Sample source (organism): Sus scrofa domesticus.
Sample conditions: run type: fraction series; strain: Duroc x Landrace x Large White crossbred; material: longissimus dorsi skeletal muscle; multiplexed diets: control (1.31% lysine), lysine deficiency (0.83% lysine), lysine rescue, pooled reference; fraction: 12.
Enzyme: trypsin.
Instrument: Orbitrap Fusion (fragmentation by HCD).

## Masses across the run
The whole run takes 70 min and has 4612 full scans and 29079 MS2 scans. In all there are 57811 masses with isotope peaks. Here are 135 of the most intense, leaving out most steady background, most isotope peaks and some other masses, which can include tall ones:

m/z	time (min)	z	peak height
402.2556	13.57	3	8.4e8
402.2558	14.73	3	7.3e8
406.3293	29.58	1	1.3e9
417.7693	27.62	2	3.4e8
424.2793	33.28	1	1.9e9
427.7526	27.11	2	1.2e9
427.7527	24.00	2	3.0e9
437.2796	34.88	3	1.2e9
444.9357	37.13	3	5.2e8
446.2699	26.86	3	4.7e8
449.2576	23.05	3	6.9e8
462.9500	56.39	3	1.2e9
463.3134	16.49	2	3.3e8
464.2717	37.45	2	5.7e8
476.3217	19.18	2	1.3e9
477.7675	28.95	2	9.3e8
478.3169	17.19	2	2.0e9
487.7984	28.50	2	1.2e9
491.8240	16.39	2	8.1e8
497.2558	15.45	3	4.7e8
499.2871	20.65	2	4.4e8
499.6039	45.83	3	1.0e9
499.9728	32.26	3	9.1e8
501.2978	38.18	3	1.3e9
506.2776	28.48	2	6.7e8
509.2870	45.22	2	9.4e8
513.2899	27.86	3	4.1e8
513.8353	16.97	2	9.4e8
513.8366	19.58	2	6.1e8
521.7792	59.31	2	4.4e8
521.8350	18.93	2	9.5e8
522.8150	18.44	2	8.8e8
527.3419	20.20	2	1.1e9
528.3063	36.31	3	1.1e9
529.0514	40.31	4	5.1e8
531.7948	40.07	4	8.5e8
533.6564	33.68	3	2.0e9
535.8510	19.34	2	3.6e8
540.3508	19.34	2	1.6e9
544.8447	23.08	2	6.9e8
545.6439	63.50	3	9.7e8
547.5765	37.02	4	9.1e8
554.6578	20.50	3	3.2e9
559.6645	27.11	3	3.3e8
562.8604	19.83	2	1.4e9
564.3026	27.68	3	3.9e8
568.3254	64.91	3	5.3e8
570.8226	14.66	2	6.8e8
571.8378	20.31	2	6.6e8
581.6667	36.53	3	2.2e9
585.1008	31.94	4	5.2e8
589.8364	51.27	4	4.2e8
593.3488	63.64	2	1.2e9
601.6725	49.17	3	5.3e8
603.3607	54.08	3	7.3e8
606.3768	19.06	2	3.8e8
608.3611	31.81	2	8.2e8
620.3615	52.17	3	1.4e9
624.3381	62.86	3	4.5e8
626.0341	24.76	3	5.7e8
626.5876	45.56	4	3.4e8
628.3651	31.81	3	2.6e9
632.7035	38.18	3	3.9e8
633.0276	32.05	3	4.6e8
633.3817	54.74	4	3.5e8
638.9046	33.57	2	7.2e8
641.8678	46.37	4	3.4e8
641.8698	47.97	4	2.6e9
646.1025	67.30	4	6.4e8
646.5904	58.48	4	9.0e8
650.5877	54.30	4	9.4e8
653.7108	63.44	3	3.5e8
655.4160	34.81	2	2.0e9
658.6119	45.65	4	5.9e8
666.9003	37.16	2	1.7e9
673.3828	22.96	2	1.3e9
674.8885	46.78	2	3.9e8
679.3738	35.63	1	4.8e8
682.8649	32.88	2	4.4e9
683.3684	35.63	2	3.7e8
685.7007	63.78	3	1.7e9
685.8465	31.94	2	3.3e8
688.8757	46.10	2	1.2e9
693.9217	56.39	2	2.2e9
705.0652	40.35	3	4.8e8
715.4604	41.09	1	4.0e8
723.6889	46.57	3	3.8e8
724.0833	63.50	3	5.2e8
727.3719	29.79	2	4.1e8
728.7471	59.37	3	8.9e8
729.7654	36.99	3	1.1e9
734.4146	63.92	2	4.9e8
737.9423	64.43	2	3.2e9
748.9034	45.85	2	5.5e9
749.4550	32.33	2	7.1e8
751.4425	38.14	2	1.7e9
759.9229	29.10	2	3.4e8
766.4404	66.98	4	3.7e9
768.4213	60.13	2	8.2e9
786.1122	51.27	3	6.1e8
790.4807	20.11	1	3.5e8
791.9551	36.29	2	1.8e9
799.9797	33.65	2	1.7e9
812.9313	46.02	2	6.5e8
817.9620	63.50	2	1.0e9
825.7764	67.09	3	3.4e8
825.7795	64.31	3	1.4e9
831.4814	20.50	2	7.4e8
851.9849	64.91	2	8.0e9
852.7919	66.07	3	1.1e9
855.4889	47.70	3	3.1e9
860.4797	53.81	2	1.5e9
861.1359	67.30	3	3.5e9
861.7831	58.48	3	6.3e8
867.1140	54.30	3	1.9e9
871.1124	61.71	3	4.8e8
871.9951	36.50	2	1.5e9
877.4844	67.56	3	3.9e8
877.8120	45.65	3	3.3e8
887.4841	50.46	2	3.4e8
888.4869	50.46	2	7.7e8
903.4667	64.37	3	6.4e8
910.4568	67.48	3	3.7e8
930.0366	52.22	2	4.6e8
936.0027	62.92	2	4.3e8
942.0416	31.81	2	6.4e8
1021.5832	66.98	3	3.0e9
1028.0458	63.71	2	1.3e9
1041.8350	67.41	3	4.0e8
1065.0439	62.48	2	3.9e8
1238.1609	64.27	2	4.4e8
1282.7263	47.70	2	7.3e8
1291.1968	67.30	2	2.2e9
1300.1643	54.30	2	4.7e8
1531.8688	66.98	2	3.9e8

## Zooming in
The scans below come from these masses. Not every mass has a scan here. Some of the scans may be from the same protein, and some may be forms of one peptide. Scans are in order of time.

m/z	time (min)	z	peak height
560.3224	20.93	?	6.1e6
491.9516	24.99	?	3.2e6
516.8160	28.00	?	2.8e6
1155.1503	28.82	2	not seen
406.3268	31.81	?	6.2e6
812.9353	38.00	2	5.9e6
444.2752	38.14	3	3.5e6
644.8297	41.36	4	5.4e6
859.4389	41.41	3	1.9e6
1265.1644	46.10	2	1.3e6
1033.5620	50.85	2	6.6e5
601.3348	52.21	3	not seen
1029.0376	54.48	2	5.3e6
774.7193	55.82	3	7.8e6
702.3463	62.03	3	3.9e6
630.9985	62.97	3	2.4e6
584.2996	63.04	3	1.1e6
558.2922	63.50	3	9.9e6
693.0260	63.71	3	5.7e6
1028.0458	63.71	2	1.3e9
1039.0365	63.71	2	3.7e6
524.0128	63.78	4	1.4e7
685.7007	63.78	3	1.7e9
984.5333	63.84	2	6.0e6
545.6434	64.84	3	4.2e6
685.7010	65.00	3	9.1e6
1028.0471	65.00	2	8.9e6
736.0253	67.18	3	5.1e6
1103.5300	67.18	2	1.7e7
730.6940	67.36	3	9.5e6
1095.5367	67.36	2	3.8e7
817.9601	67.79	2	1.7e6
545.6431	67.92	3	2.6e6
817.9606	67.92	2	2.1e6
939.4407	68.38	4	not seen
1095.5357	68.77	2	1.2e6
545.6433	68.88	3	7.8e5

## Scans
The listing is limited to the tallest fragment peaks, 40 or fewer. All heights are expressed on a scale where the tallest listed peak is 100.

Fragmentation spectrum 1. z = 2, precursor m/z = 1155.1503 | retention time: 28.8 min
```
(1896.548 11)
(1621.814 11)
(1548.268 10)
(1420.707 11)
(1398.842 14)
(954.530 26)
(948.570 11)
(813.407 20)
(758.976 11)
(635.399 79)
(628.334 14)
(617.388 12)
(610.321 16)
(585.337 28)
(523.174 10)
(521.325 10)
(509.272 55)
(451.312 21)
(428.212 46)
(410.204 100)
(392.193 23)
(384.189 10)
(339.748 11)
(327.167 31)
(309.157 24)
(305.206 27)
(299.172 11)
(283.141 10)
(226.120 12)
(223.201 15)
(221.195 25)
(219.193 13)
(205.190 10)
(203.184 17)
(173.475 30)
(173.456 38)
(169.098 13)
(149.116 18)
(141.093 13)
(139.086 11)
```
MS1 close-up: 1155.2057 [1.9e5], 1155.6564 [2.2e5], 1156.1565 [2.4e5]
Fragment ions: nothing assigned
Proposed peptide: none found

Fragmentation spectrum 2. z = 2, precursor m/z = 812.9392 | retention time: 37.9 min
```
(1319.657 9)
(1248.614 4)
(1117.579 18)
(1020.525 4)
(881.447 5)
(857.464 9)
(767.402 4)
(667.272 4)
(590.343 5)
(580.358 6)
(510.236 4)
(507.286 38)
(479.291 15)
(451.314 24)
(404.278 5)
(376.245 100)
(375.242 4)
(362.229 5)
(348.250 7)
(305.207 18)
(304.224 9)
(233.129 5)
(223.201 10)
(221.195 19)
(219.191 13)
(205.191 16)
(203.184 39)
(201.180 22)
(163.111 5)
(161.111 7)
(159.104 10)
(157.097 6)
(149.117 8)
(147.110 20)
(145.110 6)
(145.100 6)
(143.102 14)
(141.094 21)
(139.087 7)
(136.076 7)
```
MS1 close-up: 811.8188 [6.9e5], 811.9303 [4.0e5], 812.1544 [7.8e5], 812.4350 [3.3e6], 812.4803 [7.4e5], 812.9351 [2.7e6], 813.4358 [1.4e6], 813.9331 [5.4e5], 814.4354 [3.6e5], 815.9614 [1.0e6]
Fragment ions:
451.314: y1 +K[iTRAQ8plex]
580.358: y2 +E
857.464: y4 +NY
1117.579: y6 +YP
507.286: b2 +[iTRAQ8plex]-MA
767.402: b4 +YP
881.447: b5 +N
479.291: a2
136.076: imm. Y
Proposed peptide: [iTRAQ8plex]-MAYPNYEK[iTRAQ8plex] picked at isotope +1
Chance of being right: 85%
Competing matches: [iTRAQ8plex]-AMYPNYEK[iTRAQ8plex] picked at isotope +1 [5%]; [iTRAQ8plex]-MAPYNYEK[iTRAQ8plex] picked at isotope +1 [5%]
Protein: Developmental pluripotency associated 2 (DPPA2, A0A4X1T959)

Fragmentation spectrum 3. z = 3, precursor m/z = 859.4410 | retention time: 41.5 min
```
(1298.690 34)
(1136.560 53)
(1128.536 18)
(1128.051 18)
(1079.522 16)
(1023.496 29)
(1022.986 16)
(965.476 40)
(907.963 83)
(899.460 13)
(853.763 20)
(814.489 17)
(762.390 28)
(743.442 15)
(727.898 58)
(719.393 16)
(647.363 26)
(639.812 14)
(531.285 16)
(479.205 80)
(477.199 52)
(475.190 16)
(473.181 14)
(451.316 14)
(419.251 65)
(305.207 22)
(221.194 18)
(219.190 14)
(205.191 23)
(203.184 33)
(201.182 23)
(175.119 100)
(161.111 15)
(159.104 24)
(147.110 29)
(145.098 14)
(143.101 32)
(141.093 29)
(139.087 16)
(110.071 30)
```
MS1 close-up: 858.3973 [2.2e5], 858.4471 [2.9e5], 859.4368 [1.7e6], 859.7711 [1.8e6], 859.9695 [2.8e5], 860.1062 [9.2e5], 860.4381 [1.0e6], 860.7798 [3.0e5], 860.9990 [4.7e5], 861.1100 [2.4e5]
Fragment ions:
175.119: y1 +R
531.285: y5
743.442: y7 +LV
814.489: y8 +A
1298.690: y12
727.898: y13++ +R
907.963: y17++
965.476: y18++ +D
1022.986: y19++ +D
1079.522: y20++ +I
419.251: b1 +[iTRAQ8plex]-N
647.363: b3 +ID
762.390: b4 +D
639.812: b9++
1023.496: b16++
719.393: y13-NH3++
899.460: y17-NH3++
853.763: precursor-NH3+++
110.071: imm. H
Proposed peptide: [iTRAQ8plex]-NIDDGTSDRPYSHALVAGIDR
Chance of being right: 99%
Protein: Large ribosomal subunit protein eL27 (RPL27, A1XQU5)

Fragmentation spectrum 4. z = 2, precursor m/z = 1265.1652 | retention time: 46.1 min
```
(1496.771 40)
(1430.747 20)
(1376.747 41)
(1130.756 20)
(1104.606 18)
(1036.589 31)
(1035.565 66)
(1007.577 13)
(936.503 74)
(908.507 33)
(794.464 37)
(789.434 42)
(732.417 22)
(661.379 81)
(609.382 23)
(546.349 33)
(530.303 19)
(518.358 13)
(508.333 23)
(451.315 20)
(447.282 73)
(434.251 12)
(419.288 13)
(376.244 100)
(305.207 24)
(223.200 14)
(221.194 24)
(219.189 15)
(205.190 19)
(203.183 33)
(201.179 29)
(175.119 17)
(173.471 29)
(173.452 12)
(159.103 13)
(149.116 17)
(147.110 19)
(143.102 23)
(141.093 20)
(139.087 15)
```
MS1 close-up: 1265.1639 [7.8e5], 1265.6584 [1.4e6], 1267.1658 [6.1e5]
Fragment ions:
451.315: y1 +K[iTRAQ8plex]
508.333: y2 +G
609.382: y3 +T
794.464: y5 +GQ
376.244: b1 +[iTRAQ8plex]-A
447.282: b2 +A
546.349: b3 +V
661.379: b4 +D
732.417: b5 +A
789.434: b6 +G
936.503: b7 +F
1035.565: b8 +V
1430.747: y11-CH4SO
419.288: a2
518.358: a3
908.507: a7
1007.577: a8
Proposed peptide: [iTRAQ8plex]-AAVDAGFVPNDM[Oxidation]QVGQTGK[iTRAQ8plex]
Chance of being right: 99%
Protein: Electron transfer flavoprotein subunit alpha (ETFA, A0A8D1YEU9)

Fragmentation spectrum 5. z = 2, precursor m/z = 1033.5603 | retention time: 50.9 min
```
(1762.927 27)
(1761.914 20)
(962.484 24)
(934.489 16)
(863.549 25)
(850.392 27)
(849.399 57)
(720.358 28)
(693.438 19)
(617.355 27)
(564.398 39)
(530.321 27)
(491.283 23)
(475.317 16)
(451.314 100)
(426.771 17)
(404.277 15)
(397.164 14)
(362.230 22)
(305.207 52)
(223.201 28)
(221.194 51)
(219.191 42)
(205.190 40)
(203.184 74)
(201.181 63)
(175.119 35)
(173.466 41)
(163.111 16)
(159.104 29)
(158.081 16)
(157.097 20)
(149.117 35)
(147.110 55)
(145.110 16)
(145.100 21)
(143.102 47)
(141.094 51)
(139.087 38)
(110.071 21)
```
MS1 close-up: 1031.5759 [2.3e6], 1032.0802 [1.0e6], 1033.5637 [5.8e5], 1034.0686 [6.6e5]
Fragment ions:
451.314: y1 +K[iTRAQ8plex]
564.398: y2 +I
693.438: y3 +E
863.549: y5 +GI
530.321: b2 +[iTRAQ8plex]-PQ
617.355: b3 +S
Proposed peptide: [iTRAQ8plex]-PQSPC[Carbamidomethyl]SLEGIEIK[iTRAQ8plex]
Chance of being right: 90%
Protein: Complement factor B (CFB, Q03710)

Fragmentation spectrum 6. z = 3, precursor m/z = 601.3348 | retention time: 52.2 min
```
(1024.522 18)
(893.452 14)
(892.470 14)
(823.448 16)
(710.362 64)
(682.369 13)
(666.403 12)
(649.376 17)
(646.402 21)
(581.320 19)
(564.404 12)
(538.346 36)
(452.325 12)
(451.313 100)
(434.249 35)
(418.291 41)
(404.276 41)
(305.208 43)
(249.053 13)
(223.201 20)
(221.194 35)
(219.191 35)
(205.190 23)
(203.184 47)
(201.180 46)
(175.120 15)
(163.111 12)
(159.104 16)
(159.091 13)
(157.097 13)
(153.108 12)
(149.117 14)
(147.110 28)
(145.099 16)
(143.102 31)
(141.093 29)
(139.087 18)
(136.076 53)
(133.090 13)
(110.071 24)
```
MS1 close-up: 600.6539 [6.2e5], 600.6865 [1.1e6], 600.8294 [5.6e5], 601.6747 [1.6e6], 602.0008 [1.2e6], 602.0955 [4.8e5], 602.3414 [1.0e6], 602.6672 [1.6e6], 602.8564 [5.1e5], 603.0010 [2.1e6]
Fragment ions: nothing assigned
Proposed peptide: no peptide assigned

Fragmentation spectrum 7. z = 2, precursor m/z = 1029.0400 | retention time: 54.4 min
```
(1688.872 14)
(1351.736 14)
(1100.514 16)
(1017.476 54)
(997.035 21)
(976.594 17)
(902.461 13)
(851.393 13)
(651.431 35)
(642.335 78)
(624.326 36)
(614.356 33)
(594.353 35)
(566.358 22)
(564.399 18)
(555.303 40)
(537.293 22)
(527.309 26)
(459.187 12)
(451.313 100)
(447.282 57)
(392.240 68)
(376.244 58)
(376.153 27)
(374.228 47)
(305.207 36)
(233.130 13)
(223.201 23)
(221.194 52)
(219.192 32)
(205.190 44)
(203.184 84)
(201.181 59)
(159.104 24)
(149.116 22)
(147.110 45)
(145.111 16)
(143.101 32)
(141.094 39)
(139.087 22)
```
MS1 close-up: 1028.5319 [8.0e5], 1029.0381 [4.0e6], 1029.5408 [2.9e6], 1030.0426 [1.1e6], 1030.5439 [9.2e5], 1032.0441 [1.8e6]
Fragment ions:
451.313: y1 +K[iTRAQ8plex]
564.399: y2 +I
651.431: y3 +S
392.240: b1 +[iTRAQ8plex]-S
555.303: b2 +Y
642.335: b3 +S
902.461: b5 +PY
1017.476: b6 +D
976.594: y6-CH4SO
1351.736: y9-CH4SO
537.293: b2-H2O
624.326: b3-H2O
1100.514: b7-CH4SO
527.309: a2
997.035: precursor-CH4SO++
376.153: internal DM[Oxidation]L
Proposed peptide: [iTRAQ8plex]-SYSPYDM[Oxidation]LESIK[iTRAQ8plex]
Chance of being right: 99%
Protein: Annexin A2 (ANXA2, P19620)

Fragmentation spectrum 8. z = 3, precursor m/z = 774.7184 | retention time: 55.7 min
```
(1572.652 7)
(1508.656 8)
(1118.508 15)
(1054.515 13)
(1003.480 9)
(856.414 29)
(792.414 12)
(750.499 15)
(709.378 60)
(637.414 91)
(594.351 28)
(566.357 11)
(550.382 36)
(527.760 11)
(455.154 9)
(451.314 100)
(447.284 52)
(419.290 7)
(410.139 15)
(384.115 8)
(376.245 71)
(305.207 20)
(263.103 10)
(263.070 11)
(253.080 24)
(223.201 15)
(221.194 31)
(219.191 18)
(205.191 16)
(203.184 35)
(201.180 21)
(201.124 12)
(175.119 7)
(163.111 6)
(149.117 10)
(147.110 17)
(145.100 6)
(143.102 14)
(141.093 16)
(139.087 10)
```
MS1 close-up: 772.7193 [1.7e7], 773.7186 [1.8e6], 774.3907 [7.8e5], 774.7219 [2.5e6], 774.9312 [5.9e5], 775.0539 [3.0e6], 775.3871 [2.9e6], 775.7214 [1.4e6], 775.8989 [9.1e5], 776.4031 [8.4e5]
Fragment ions:
451.314: y1 +K[iTRAQ8plex]
550.382: y2 +V
637.414: y3 +S
750.499: y4 +I
376.245: b1 +[iTRAQ8plex]-A
447.284: b2 +A
594.351: b3 +F
709.378: b4 +D
856.414: b5 +M[Oxidation]
1003.480: b6 +F
1118.508: b7 +D
1572.652: b13
792.414: b5-CH4SO
1054.515: b7-CH4SO
1508.656: b13-CH4SO
419.290: a2
566.357: a3
201.124: internal IS
263.070: internal DM[Oxidation]
263.103: internal FD
410.139: internal FDM[Oxidation]
Proposed peptide: [iTRAQ8plex]-AAFDM[Oxidation]FDAD[Dehydrated]GGGDISVK[iTRAQ8plex]
Chance of being right: 45%
Competing matches: [iTRAQ8plex]-AAFDM[Oxidation]FDADGGGD[Dehydrated]ISVK[iTRAQ8plex] [40%]
Protein: Troponin C, skeletal muscle (TNNC2, P02587)

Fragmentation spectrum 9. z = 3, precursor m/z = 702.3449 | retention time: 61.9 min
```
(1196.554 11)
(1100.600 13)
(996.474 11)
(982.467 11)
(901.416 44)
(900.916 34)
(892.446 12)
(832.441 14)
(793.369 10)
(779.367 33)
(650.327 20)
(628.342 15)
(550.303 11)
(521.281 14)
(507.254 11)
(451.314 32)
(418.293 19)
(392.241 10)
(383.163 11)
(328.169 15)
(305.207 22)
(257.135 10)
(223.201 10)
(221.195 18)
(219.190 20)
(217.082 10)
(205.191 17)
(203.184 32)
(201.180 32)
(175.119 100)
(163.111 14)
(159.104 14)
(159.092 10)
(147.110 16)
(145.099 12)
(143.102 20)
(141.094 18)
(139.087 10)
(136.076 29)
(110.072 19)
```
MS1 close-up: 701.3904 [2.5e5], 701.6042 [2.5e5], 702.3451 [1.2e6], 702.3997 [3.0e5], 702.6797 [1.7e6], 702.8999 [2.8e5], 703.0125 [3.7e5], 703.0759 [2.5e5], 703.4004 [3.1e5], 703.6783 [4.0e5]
Fragment ions:
175.119: y1 +R
550.303: y4 +IFD
507.254: y7++ +C[Carbamidomethyl]FR
392.241: b1 +[iTRAQ8plex]-S
521.281: b2 +E
650.327: b3 +E
779.367: b4 +E
892.446: b5 +L
996.474: y7-NH3
1196.554: y9-NH3
Proposed peptide: [iTRAQ8plex]-SEEELAEC[Carbamidomethyl]FRIFDR
Chance of being right: 99%
Protein: Troponin C, skeletal muscle (TNNC2, P02587)

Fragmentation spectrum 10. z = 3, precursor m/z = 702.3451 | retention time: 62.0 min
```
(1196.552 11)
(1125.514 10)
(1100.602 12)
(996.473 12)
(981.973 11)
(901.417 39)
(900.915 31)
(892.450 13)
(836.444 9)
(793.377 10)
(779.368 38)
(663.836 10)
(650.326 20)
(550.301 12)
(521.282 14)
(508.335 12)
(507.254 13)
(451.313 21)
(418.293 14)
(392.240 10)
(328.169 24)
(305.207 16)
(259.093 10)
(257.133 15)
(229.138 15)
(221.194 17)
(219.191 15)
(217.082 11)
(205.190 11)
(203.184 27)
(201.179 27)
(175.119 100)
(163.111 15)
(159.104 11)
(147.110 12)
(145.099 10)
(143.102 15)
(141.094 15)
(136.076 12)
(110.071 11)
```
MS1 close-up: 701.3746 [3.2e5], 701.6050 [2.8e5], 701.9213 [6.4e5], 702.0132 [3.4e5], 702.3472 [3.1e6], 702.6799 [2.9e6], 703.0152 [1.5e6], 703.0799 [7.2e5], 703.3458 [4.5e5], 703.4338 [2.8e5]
The same precursor as scan 9 and at about the same time. Shared peaks include that scan's b1, b2, b3, b4, b5, y1, y4 and y7++.
Fragment ions:
175.119: y1 +R
550.301: y4 +IFD
507.254: y7++ +C[Carbamidomethyl]FR
663.836: y10++ +LAE
392.240: b1 +[iTRAQ8plex]-S
521.282: b2 +E
650.326: b3 +E
779.368: b4 +E
892.450: b5 +L
836.444: y6-NH3
996.473: y7-NH3
1125.514: y8-NH3
1196.552: y9-NH3
Proposed peptide: [iTRAQ8plex]-SEEELAEC[Carbamidomethyl]FRIFDR
Chance of being right: 99%
Protein: Troponin C, skeletal muscle (TNNC2, P02587)

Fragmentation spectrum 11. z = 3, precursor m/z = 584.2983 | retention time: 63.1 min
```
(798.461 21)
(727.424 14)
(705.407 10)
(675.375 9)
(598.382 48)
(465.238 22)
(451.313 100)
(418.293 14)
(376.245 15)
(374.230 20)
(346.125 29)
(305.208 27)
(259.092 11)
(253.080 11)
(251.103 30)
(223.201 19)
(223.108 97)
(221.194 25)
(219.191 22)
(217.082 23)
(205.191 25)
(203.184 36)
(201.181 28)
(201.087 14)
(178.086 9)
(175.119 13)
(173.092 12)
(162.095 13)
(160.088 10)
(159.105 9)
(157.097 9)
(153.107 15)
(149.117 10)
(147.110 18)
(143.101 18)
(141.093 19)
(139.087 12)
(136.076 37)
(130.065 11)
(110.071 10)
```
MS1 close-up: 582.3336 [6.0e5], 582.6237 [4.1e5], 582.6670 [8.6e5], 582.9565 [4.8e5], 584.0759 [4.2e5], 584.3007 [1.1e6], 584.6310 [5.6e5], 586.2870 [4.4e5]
Fragment ions:
451.313: y1 +K[iTRAQ8plex]
598.382: y2 +F
727.424: y3 +E
798.461: y4 +A
251.103: b2 +SY
223.108: a2
136.076: imm. Y
Proposed peptide: SYLSEEMIAEFK[iTRAQ8plex]
Chance of being right: 85%
Protein: Troponin C, skeletal muscle (TNNC2, P02587)

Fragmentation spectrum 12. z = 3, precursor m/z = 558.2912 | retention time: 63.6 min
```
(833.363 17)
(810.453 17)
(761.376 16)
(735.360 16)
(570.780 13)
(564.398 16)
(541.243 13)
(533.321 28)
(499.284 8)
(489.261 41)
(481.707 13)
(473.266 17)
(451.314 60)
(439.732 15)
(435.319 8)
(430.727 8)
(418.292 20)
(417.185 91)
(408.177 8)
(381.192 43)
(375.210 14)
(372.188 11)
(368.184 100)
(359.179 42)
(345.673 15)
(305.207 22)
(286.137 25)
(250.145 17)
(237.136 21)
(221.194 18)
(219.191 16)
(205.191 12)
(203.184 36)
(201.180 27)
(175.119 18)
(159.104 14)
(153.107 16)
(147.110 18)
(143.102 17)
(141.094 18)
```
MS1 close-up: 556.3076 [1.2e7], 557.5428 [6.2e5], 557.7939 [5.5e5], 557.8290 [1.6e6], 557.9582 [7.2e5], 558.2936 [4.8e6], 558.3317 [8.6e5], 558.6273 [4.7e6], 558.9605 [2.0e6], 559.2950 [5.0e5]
Fragment ions:
451.314: y1 +K[iTRAQ8plex]
564.398: y2 +L
439.732: y4++ +E[Cation:Ca]F
570.780: y6++ +FD
418.292: b1 +[iTRAQ8plex]-I
533.321: b2 +D
430.727: y4-H2O++
Proposed peptide: [iTRAQ8plex]-IDFDEFLK[iTRAQ8plex] with a calcium ion in place of two protons (+37.947 Da); the site is not settled
Chance of being right: 90%
Protein: Troponin C, skeletal muscle (TNNC2, P02587)

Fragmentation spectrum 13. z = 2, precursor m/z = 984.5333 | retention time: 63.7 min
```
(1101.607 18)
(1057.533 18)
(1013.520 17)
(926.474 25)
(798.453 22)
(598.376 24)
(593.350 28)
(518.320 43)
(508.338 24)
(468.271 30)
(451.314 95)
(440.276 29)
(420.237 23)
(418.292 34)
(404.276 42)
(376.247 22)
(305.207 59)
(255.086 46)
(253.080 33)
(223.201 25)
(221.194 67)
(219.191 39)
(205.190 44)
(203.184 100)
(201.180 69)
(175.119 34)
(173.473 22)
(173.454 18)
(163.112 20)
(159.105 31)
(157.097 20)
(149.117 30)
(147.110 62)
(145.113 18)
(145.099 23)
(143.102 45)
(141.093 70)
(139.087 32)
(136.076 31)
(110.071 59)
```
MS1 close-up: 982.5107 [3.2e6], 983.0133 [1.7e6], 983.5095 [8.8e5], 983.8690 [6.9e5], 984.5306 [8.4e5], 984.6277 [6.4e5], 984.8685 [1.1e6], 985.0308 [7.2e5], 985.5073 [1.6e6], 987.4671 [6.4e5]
Relative to scan 11, this peptide measures about 217.18 Da heavier. Shared peaks include that scan's y1, y2 and y4. Shifted by that mass: that scan's b2 to 468.271 (b1 here).
Fragment ions:
451.314: y1 +K[iTRAQ8plex]
598.376: y2 +F
798.453: y4 +AE
468.271: b1 +[iTRAQ8plex]-Y
926.474: b5
1057.533: b6 +M
440.276: a1
136.076: imm. Y
305.207: cleaved tag
Proposed peptide: [iTRAQ8plex]-YLSEEMIAEFK[iTRAQ8plex]
Chance of being right: 99%
Protein: Troponin C, skeletal muscle (TNNC2, P02587)

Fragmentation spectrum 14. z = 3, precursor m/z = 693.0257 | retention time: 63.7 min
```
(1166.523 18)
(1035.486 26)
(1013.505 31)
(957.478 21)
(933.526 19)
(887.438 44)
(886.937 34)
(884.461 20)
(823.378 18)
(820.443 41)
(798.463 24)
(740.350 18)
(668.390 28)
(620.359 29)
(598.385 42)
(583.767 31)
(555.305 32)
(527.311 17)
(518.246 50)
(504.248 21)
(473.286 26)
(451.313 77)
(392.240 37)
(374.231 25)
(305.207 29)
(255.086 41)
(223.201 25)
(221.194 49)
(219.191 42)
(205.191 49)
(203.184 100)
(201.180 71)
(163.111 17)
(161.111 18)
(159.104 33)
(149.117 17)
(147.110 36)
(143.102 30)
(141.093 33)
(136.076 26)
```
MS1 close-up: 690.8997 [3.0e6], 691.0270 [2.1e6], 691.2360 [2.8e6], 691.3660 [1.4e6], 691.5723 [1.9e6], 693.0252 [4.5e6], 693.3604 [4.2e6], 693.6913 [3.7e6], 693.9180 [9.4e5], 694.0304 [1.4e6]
Compared with scan 11, this peptide measures about 326.18 Da heavier. Shared peaks include that scan's y1, y2 and y4.
Fragment ions:
451.313: y1 +K[iTRAQ8plex]
598.385: y2 +F
798.463: y4 +AE
392.240: b1 +[iTRAQ8plex]-S
555.305: b2 +Y
668.390: b3 +L
1035.486: b6 +SE[Cation:Na]E
1166.523: b7 +M
527.311: a2
136.076: imm. Y
Proposed peptide: [iTRAQ8plex]-SYLSEEMIAEFK[iTRAQ8plex] and a sodium ion in place of a proton (+21.982 Da), position not fixed by the fragments
Chance of being right: 90%
Protein: Troponin C, skeletal muscle (TNNC2, P02587)

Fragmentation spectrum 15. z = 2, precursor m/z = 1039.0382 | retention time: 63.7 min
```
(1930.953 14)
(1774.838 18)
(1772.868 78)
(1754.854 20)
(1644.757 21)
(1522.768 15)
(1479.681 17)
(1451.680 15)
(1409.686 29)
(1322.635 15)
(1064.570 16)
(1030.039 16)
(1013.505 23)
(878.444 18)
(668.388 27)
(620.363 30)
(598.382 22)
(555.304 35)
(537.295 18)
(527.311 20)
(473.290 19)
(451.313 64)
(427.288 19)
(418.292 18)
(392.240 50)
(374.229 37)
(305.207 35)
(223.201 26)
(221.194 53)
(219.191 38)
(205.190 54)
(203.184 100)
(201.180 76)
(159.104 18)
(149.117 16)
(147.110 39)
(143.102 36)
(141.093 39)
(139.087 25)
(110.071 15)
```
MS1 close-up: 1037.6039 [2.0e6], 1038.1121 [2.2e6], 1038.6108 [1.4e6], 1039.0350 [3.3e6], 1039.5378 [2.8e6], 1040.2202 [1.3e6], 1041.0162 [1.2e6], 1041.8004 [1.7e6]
The same neutral mass as scan 14, in a different charge state and at about the same time. A modification may sit on another residue here, which would move the fragments between the two sites. Recurring here: scan 14's b1, b2, b3, y1 and y2.
Fragment ions:
451.313: y1 +K[iTRAQ8plex]
598.382: y2 +F
1064.570: y6
1322.635: y8 +EE
1409.686: y9 +S
1522.768: y10 +L
392.240: b1 +[iTRAQ8plex]-S
555.304: b2 +Y
668.388: b3 +L
1013.505: b6 +SEE
1479.681: b10
537.295: b2-H2O
527.311: a2
1451.680: a10
1030.039: precursor-H2O++
Proposed peptide: [iTRAQ8plex]-SYLSEEMIAEFK[iTRAQ8plex] with a sodium ion in place of a proton (+21.982 Da); the site is not settled
Chance of being right: 90%
Protein: Troponin C, skeletal muscle (TNNC2, P02587)

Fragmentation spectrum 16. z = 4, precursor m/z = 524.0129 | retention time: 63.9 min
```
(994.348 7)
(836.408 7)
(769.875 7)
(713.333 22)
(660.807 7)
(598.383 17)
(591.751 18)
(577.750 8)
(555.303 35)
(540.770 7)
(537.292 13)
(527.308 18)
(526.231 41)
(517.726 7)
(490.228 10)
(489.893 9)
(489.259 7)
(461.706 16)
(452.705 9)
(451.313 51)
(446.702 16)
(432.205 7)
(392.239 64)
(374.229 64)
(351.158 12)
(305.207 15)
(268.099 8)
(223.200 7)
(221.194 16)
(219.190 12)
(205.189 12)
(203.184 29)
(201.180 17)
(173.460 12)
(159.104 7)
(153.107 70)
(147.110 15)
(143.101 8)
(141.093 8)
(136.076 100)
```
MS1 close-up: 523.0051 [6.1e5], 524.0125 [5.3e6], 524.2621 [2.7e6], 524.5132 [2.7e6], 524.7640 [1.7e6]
Fragment ions: nothing assigned
Proposed peptide: none found

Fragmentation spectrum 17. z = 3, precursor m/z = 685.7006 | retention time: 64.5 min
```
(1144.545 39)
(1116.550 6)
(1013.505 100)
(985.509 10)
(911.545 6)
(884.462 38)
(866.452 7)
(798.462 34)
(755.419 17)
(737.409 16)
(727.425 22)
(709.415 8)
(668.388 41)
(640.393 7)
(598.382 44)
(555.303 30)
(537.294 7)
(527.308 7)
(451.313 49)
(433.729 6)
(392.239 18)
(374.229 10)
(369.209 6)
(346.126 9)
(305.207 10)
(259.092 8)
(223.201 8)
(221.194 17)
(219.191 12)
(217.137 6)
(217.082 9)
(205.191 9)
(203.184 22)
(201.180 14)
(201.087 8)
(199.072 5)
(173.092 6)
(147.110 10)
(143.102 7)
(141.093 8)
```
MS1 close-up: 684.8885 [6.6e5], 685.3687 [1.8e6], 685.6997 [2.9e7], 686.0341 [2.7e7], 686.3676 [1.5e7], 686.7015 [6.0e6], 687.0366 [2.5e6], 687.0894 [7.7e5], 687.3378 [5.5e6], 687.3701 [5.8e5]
Compared with scan 11, the neutral mass is about 304.21 Da heavier. Recurring here: scan 11's y1, y2, y3 and y4. Moved by the same mass: that scan's b2 to 555.303.
Fragment ions:
451.313: y1 +K[iTRAQ8plex]
598.382: y2 +F
727.425: y3 +E
798.462: y4 +A
911.545: y5 +I
392.239: b1 +[iTRAQ8plex]-S
555.303: b2 +Y
668.388: b3 +L
755.419: b4 +S
884.462: b5 +E
1013.505: b6 +E
1144.545: b7 +M
709.415: y3-H2O
537.294: b2-H2O
737.409: b4-H2O
866.452: b5-H2O
527.308: a2
640.393: a3
985.509: a6
1116.550: a7
173.092: internal AE-CO
199.072: internal SE-H2O
201.087: internal AE
217.082: internal SE
259.092: internal EE
Proposed peptide: [iTRAQ8plex]-SYLSEEMIAEFK[iTRAQ8plex]
Chance of being right: 99%
Protein: Troponin C, skeletal muscle (TNNC2, P02587)

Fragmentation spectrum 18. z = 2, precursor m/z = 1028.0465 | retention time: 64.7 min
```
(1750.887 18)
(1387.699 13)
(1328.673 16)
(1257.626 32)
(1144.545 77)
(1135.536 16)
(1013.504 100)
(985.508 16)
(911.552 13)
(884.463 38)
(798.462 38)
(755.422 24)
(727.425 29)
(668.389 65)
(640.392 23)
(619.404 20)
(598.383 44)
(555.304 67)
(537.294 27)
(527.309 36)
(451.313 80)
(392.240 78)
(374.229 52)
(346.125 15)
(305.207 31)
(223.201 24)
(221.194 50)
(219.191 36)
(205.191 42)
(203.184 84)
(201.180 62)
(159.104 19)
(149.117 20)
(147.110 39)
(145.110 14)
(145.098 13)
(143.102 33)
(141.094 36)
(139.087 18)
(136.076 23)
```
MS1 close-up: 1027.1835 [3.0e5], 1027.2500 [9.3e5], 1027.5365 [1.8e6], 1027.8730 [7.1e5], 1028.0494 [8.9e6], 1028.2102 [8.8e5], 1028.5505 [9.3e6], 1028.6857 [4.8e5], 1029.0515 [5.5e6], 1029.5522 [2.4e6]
The same neutral mass as scan 17, at another charge and at about the same time. Shared peaks include that scan's b5, b6, b7, y1, y2, y3, y4 and y5.
Fragment ions:
451.313: y1 +K[iTRAQ8plex]
598.383: y2 +F
727.425: y3 +E
798.462: y4 +A
911.552: y5 +I
1387.699: y9
392.240: b1 +[iTRAQ8plex]-S
555.304: b2 +Y
668.389: b3 +L
755.422: b4 +S
884.463: b5 +E
1013.504: b6 +E
1144.545: b7 +M
1257.626: b8 +I
1328.673: b9 +A
537.294: b2-H2O
527.309: a2
640.392: a3
985.508: a6
346.125: internal SEE
136.076: imm. Y
Proposed peptide: [iTRAQ8plex]-SYLSEEMIAEFK[iTRAQ8plex]
Chance of being right: 99%
Protein: Troponin C, skeletal muscle (TNNC2, P02587)

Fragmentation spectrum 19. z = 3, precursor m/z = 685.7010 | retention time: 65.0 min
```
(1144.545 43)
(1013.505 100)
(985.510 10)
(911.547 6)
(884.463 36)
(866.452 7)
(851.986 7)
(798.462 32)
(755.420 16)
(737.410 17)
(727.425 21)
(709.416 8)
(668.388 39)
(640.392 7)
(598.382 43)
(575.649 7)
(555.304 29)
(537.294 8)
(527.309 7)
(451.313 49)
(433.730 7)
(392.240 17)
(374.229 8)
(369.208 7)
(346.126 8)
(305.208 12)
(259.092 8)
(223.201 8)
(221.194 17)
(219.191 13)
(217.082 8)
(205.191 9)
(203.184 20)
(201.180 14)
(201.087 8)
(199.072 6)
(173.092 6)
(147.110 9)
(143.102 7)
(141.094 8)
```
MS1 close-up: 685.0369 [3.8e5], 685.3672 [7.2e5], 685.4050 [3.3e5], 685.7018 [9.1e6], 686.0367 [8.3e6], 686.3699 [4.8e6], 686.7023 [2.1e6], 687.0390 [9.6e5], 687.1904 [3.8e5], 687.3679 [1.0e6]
The same precursor as scan 17 and at about the same time. Shared peaks include scan 17's b5, b6, b7, y1, y2, y3, y4 and y5.
Fragment ions:
451.313: y1 +K[iTRAQ8plex]
598.382: y2 +F
727.425: y3 +E
798.462: y4 +A
911.547: y5 +I
392.240: b1 +[iTRAQ8plex]-S
555.304: b2 +Y
668.388: b3 +L
755.420: b4 +S
884.463: b5 +E
1013.505: b6 +E
1144.545: b7 +M
709.416: y3-H2O
537.294: b2-H2O
737.410: b4-H2O
866.452: b5-H2O
527.309: a2
640.392: a3
985.510: a6
173.092: internal AE-CO
199.072: internal SE-H2O
201.087: internal AE
217.082: internal SE
259.092: internal EE
346.126: internal SEE
Proposed peptide: [iTRAQ8plex]-SYLSEEMIAEFK[iTRAQ8plex]
Chance of being right: 99%
Protein: Troponin C, skeletal muscle (TNNC2, P02587)

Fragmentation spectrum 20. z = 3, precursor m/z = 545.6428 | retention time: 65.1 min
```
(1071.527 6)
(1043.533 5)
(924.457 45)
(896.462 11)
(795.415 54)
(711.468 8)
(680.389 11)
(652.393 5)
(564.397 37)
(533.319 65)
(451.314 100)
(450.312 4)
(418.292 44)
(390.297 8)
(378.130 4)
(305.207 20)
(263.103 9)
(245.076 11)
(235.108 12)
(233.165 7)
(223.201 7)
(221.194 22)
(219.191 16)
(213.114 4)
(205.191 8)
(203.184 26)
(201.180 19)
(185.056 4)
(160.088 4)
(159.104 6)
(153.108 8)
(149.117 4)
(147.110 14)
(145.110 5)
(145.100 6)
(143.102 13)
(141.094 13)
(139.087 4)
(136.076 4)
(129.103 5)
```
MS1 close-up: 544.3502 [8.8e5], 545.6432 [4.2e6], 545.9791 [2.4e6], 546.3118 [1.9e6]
Compared with scan 12, this peptide measures about 37.95 Da lighter. Recurring here: that scan's b1, b2, y1 and y2.
Fragment ions:
451.314: y1 +K[iTRAQ8plex]
564.397: y2 +L
711.468: y3 +F
418.292: b1 +[iTRAQ8plex]-I
533.319: b2 +D
680.389: b3 +F
795.415: b4 +D
924.457: b5 +E
1071.527: b6 +F
390.297: a1
652.393: a3
896.462: a5
1043.533: a6
235.108: internal DF-CO
245.076: internal DE
263.103: internal DF
378.130: internal DFD
Proposed peptide: [iTRAQ8plex]-IDFDEFLK[iTRAQ8plex]
Chance of being right: 99%
Protein: Troponin C, skeletal muscle (TNNC2, P02587)

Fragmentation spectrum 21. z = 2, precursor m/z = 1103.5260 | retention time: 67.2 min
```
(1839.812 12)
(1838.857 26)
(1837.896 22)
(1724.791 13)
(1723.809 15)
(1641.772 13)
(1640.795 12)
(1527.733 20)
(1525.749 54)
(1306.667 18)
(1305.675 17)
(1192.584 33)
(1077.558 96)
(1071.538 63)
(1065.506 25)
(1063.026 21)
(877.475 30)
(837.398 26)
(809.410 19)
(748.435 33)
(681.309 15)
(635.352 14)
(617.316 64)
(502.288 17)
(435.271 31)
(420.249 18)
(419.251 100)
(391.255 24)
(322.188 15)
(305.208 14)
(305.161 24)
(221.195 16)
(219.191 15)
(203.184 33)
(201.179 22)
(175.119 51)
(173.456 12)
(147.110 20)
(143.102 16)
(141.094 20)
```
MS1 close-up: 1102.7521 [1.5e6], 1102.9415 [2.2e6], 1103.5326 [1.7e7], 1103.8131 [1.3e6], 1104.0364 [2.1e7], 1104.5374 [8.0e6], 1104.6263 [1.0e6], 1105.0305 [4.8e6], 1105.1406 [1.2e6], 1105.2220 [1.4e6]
Fragment ions:
175.119: y1 +R
322.188: y2 +F
435.271: y3 +I
635.352: y5 +AE
748.435: y6 +L
877.475: y7 +E
1077.558: y9 +AE
1192.584: y10 +D
1305.675: y11 +I
1525.749: y13 +GY
1640.795: y14 +D
419.251: b1 +[iTRAQ8plex]-N
681.309: b3 +M[Oxidation]D
305.161: y2-NH3
1723.809: y15-CH4SO
617.316: b3-CH4SO
391.255: a1
1071.538: precursor-CH4SO++
1306.667: y11 M+1
Proposed peptide: [iTRAQ8plex]-NM[Oxidation]DGYIDAEELAEIFR
Chance of being right: 99%
Protein: Troponin C, skeletal muscle (TNNC2, P02587)

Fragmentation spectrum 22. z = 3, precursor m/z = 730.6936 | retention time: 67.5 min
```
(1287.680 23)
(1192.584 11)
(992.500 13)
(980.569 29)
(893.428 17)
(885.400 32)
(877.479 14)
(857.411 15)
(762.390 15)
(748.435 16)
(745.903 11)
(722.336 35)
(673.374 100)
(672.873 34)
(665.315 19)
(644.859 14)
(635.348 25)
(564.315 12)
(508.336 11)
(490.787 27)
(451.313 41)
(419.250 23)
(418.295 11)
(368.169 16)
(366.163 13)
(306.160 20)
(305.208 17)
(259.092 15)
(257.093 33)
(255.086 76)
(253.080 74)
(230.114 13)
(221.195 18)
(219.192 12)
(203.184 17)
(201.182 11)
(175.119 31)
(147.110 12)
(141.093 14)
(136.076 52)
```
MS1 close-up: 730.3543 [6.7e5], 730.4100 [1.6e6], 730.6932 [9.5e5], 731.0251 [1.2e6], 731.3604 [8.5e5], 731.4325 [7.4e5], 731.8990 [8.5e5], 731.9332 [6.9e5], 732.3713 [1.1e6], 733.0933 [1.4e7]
Compared with scan 21, this peptide measures about 15.98 Da lighter. The peaks in common include scan 21's b1, y1, y5, y6, y7 and y10. Moved by the same mass: scan 21's b3 to 665.315.
Fragment ions:
175.119: y1 +R
564.315: y4 +EIF
635.348: y5 +A
748.435: y6 +L
877.479: y7 +E
1192.584: y10 +DAE
419.250: b1 +[iTRAQ8plex]-N
665.315: b3 +MD
722.336: b4 +G
885.400: b5 +Y
1287.680: y11-H2O
857.411: a5
136.076: imm. Y
Proposed peptide: [iTRAQ8plex]-NMDGYIDAEELAEIFR
Chance of being right: 99%
Protein: Troponin C, skeletal muscle (TNNC2, P02587)

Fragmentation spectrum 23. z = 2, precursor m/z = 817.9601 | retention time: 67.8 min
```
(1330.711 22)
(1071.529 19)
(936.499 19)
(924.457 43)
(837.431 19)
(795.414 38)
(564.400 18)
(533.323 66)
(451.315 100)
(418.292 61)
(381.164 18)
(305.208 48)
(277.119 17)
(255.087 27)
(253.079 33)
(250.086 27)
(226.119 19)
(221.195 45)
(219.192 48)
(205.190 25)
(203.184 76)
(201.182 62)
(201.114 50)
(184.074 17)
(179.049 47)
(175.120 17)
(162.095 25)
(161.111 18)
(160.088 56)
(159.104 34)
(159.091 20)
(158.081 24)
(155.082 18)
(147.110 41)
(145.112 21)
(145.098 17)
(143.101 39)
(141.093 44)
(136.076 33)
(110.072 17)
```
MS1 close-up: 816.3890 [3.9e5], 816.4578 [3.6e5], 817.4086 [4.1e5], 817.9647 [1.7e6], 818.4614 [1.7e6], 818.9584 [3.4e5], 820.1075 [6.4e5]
The same neutral mass as scan 20, in a different charge state, but 3 min later. Recurring here: scan 20's b1, b2, b4, b5, b6, y1 and y2.
Fragment ions:
451.315: y1 +K[iTRAQ8plex]
564.400: y2 +L
418.292: b1 +[iTRAQ8plex]-I
533.323: b2 +D
795.414: b4 +FD
924.457: b5 +E
1071.529: b6 +F
Proposed peptide: [iTRAQ8plex]-IDFDEFLK[iTRAQ8plex]
Chance of being right: 99%
Protein: Troponin C, skeletal muscle (TNNC2, P02587)

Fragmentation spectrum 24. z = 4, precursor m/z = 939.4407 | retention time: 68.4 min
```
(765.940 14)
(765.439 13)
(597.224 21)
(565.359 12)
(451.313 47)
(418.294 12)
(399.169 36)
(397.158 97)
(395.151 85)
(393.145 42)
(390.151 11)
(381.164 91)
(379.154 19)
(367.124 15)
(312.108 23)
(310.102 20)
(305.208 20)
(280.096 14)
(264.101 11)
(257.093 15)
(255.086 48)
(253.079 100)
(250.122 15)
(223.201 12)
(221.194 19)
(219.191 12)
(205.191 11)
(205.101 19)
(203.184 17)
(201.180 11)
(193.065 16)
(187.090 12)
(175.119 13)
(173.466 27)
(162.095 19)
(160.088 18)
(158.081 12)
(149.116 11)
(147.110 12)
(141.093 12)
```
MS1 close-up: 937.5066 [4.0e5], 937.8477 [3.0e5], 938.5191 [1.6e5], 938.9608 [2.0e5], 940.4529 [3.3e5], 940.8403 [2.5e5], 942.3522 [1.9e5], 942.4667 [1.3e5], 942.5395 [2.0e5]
Fragment ions: nothing assigned
Proposed peptide: no confident match

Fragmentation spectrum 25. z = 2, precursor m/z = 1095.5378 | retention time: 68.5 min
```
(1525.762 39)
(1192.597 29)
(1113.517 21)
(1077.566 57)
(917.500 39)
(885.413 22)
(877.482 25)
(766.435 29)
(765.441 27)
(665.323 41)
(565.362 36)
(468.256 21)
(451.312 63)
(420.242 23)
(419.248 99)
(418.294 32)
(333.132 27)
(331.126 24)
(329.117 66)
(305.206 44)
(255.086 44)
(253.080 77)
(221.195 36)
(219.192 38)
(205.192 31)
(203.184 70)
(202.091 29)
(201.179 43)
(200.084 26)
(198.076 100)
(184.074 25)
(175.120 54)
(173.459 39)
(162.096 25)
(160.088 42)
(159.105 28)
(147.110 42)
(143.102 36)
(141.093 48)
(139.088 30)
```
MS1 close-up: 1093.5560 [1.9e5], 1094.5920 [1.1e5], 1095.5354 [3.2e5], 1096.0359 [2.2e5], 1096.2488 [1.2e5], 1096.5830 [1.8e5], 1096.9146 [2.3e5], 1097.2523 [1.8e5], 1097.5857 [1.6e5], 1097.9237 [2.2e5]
The same neutral mass as scan 22, in a different charge state. The peaks in common include scan 22's b3, b5, y1, y7 and y10.
Fragment ions:
175.120: y1 +R
877.482: y7
1077.566: y9 +AE
1192.597: y10 +D
1525.762: y13 +GYI
665.323: b3 +[iTRAQ8plex]-NMD
885.413: b5 +GY
1113.517: b7 +ID
Proposed peptide: [iTRAQ8plex]-NMDGYIDAEELAEIFR
Chance of being right: 90%
Protein: Troponin C, skeletal muscle (TNNC2, P02587)

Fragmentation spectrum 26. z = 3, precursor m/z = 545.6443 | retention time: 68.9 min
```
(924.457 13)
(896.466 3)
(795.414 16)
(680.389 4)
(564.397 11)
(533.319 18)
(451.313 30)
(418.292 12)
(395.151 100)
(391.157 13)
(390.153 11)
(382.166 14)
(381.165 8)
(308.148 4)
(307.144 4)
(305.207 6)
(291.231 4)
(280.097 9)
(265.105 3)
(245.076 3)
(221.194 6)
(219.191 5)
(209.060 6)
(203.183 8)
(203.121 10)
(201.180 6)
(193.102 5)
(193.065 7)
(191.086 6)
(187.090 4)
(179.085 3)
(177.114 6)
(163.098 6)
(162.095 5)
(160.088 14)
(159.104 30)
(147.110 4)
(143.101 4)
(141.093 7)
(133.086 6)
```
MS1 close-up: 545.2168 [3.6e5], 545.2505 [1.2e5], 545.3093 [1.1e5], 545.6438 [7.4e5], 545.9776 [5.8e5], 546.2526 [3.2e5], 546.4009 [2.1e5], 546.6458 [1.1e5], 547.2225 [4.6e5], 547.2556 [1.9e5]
The same precursor as scan 20, but 4 min later. Shared peaks include scan 20's b1, b2, b3, b4, b5, y1 and y2.
Fragment ions:
451.313: y1 +K[iTRAQ8plex]
564.397: y2 +L
418.292: b1 +[iTRAQ8plex]-I
533.319: b2 +D
680.389: b3 +F
795.414: b4 +D
924.457: b5 +E
305.207: cleaved tag
Proposed peptide: [iTRAQ8plex]-IDFDEFLK[iTRAQ8plex]
Chance of being right: 99%
Protein: Troponin C, skeletal muscle (TNNC2, P02587)

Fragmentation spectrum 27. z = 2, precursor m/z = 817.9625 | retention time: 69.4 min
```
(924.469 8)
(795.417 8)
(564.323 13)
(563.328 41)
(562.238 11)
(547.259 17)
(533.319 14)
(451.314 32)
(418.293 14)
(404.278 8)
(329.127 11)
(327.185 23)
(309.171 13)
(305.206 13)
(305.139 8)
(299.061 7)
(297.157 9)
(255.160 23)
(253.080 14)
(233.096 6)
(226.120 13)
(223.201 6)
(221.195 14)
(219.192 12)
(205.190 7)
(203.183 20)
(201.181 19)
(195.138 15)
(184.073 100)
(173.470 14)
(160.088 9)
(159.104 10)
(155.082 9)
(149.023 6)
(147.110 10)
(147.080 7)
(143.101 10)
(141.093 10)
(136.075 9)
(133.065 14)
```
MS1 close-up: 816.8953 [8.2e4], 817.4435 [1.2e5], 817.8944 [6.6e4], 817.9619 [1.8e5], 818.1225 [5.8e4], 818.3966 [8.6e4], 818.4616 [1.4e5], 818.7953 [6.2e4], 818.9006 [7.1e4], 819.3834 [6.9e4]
Same neutral mass as scan 26, in a different charge state and at about the same time. Recurring here: that scan's b1, b2, b4 and y1.
Fragment ions:
451.314: y1 +K[iTRAQ8plex]
418.293: b1 +[iTRAQ8plex]-I
533.319: b2 +D
795.417: b4 +FD
Proposed peptide: [iTRAQ8plex]-IDFDEFLK[iTRAQ8plex]
Chance of being right: 90%
Protein: Troponin C, skeletal muscle (TNNC2, P02587)

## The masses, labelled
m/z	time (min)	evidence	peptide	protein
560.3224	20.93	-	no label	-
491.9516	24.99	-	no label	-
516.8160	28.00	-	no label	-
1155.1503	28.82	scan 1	no label	-
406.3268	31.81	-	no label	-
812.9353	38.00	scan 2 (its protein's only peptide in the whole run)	[iTRAQ8plex]-MAYPNYEK[iTRAQ8plex] picked at isotope +1	DPPA2 (rests on one peptide)
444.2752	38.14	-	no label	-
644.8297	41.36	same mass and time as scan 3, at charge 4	[iTRAQ8plex]-NIDDGTSDRPYSHALVAGIDR	RPL27
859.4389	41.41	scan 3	[iTRAQ8plex]-NIDDGTSDRPYSHALVAGIDR	RPL27
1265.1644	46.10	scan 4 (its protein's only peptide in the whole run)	[iTRAQ8plex]-AAVDAGFVPNDM[Oxidation]QVGQTGK[iTRAQ8plex]	ETFA (rests on one peptide)
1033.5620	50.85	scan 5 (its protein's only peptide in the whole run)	[iTRAQ8plex]-PQSPC[Carbamidomethyl]SLEGIEIK[iTRAQ8plex]	CFB (rests on one peptide)
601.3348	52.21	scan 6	no label	-
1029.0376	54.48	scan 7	[iTRAQ8plex]-SYSPYDM[Oxidation]LESIK[iTRAQ8plex]	ANXA2
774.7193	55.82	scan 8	[iTRAQ8plex]-AAFDM[Oxidation]FDAD[Dehydrated]GGGDISVK[iTRAQ8plex] (site uncertain)	TNNC2
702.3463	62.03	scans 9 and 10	[iTRAQ8plex]-SEEELAEC[Carbamidomethyl]FRIFDR	TNNC2
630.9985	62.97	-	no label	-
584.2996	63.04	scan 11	SYLSEEMIAEFK[iTRAQ8plex]	TNNC2
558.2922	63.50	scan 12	[iTRAQ8plex]-IDFDEFLK[iTRAQ8plex] with a calcium ion in place of two protons (+37.947 Da); the site is not settled	TNNC2
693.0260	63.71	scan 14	[iTRAQ8plex]-SYLSEEMIAEFK[iTRAQ8plex] with a sodium ion in place of a proton (+21.982 Da) (unlocalised)	TNNC2
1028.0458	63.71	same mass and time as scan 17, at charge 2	[iTRAQ8plex]-SYLSEEMIAEFK[iTRAQ8plex]	TNNC2
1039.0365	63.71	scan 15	[iTRAQ8plex]-SYLSEEMIAEFK[iTRAQ8plex] with a sodium ion in place of a proton (+21.982 Da) (unlocalised)	TNNC2
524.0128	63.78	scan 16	no label	-
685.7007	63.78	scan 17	[iTRAQ8plex]-SYLSEEMIAEFK[iTRAQ8plex]	TNNC2
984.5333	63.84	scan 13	[iTRAQ8plex]-YLSEEMIAEFK[iTRAQ8plex]	TNNC2
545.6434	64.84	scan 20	[iTRAQ8plex]-IDFDEFLK[iTRAQ8plex]	TNNC2
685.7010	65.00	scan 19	[iTRAQ8plex]-SYLSEEMIAEFK[iTRAQ8plex]	TNNC2
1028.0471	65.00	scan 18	[iTRAQ8plex]-SYLSEEMIAEFK[iTRAQ8plex]	TNNC2
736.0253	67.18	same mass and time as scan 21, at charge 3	[iTRAQ8plex]-NM[Oxidation]DGYIDAEELAEIFR	TNNC2
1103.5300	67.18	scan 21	[iTRAQ8plex]-NM[Oxidation]DGYIDAEELAEIFR	TNNC2
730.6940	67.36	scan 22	[iTRAQ8plex]-NMDGYIDAEELAEIFR	TNNC2
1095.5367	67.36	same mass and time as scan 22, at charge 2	[iTRAQ8plex]-NMDGYIDAEELAEIFR	TNNC2
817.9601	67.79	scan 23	[iTRAQ8plex]-IDFDEFLK[iTRAQ8plex]	TNNC2
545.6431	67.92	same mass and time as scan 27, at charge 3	[iTRAQ8plex]-IDFDEFLK[iTRAQ8plex]	TNNC2
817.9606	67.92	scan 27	[iTRAQ8plex]-IDFDEFLK[iTRAQ8plex]	TNNC2
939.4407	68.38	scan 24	no label	-
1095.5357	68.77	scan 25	[iTRAQ8plex]-NMDGYIDAEELAEIFR	TNNC2
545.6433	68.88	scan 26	[iTRAQ8plex]-IDFDEFLK[iTRAQ8plex]	TNNC2

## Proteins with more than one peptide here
- Scans 8, 9, 10, 11, 12, 13, 14, 15, 17, 18, 19, 20, 21, 22, 23, 25, 26 and 27: 6 peptides of Troponin C, skeletal muscle (TNNC2, P02587). These scans cover residues 9-37, 91-120 and 146-153 of its 159 residues.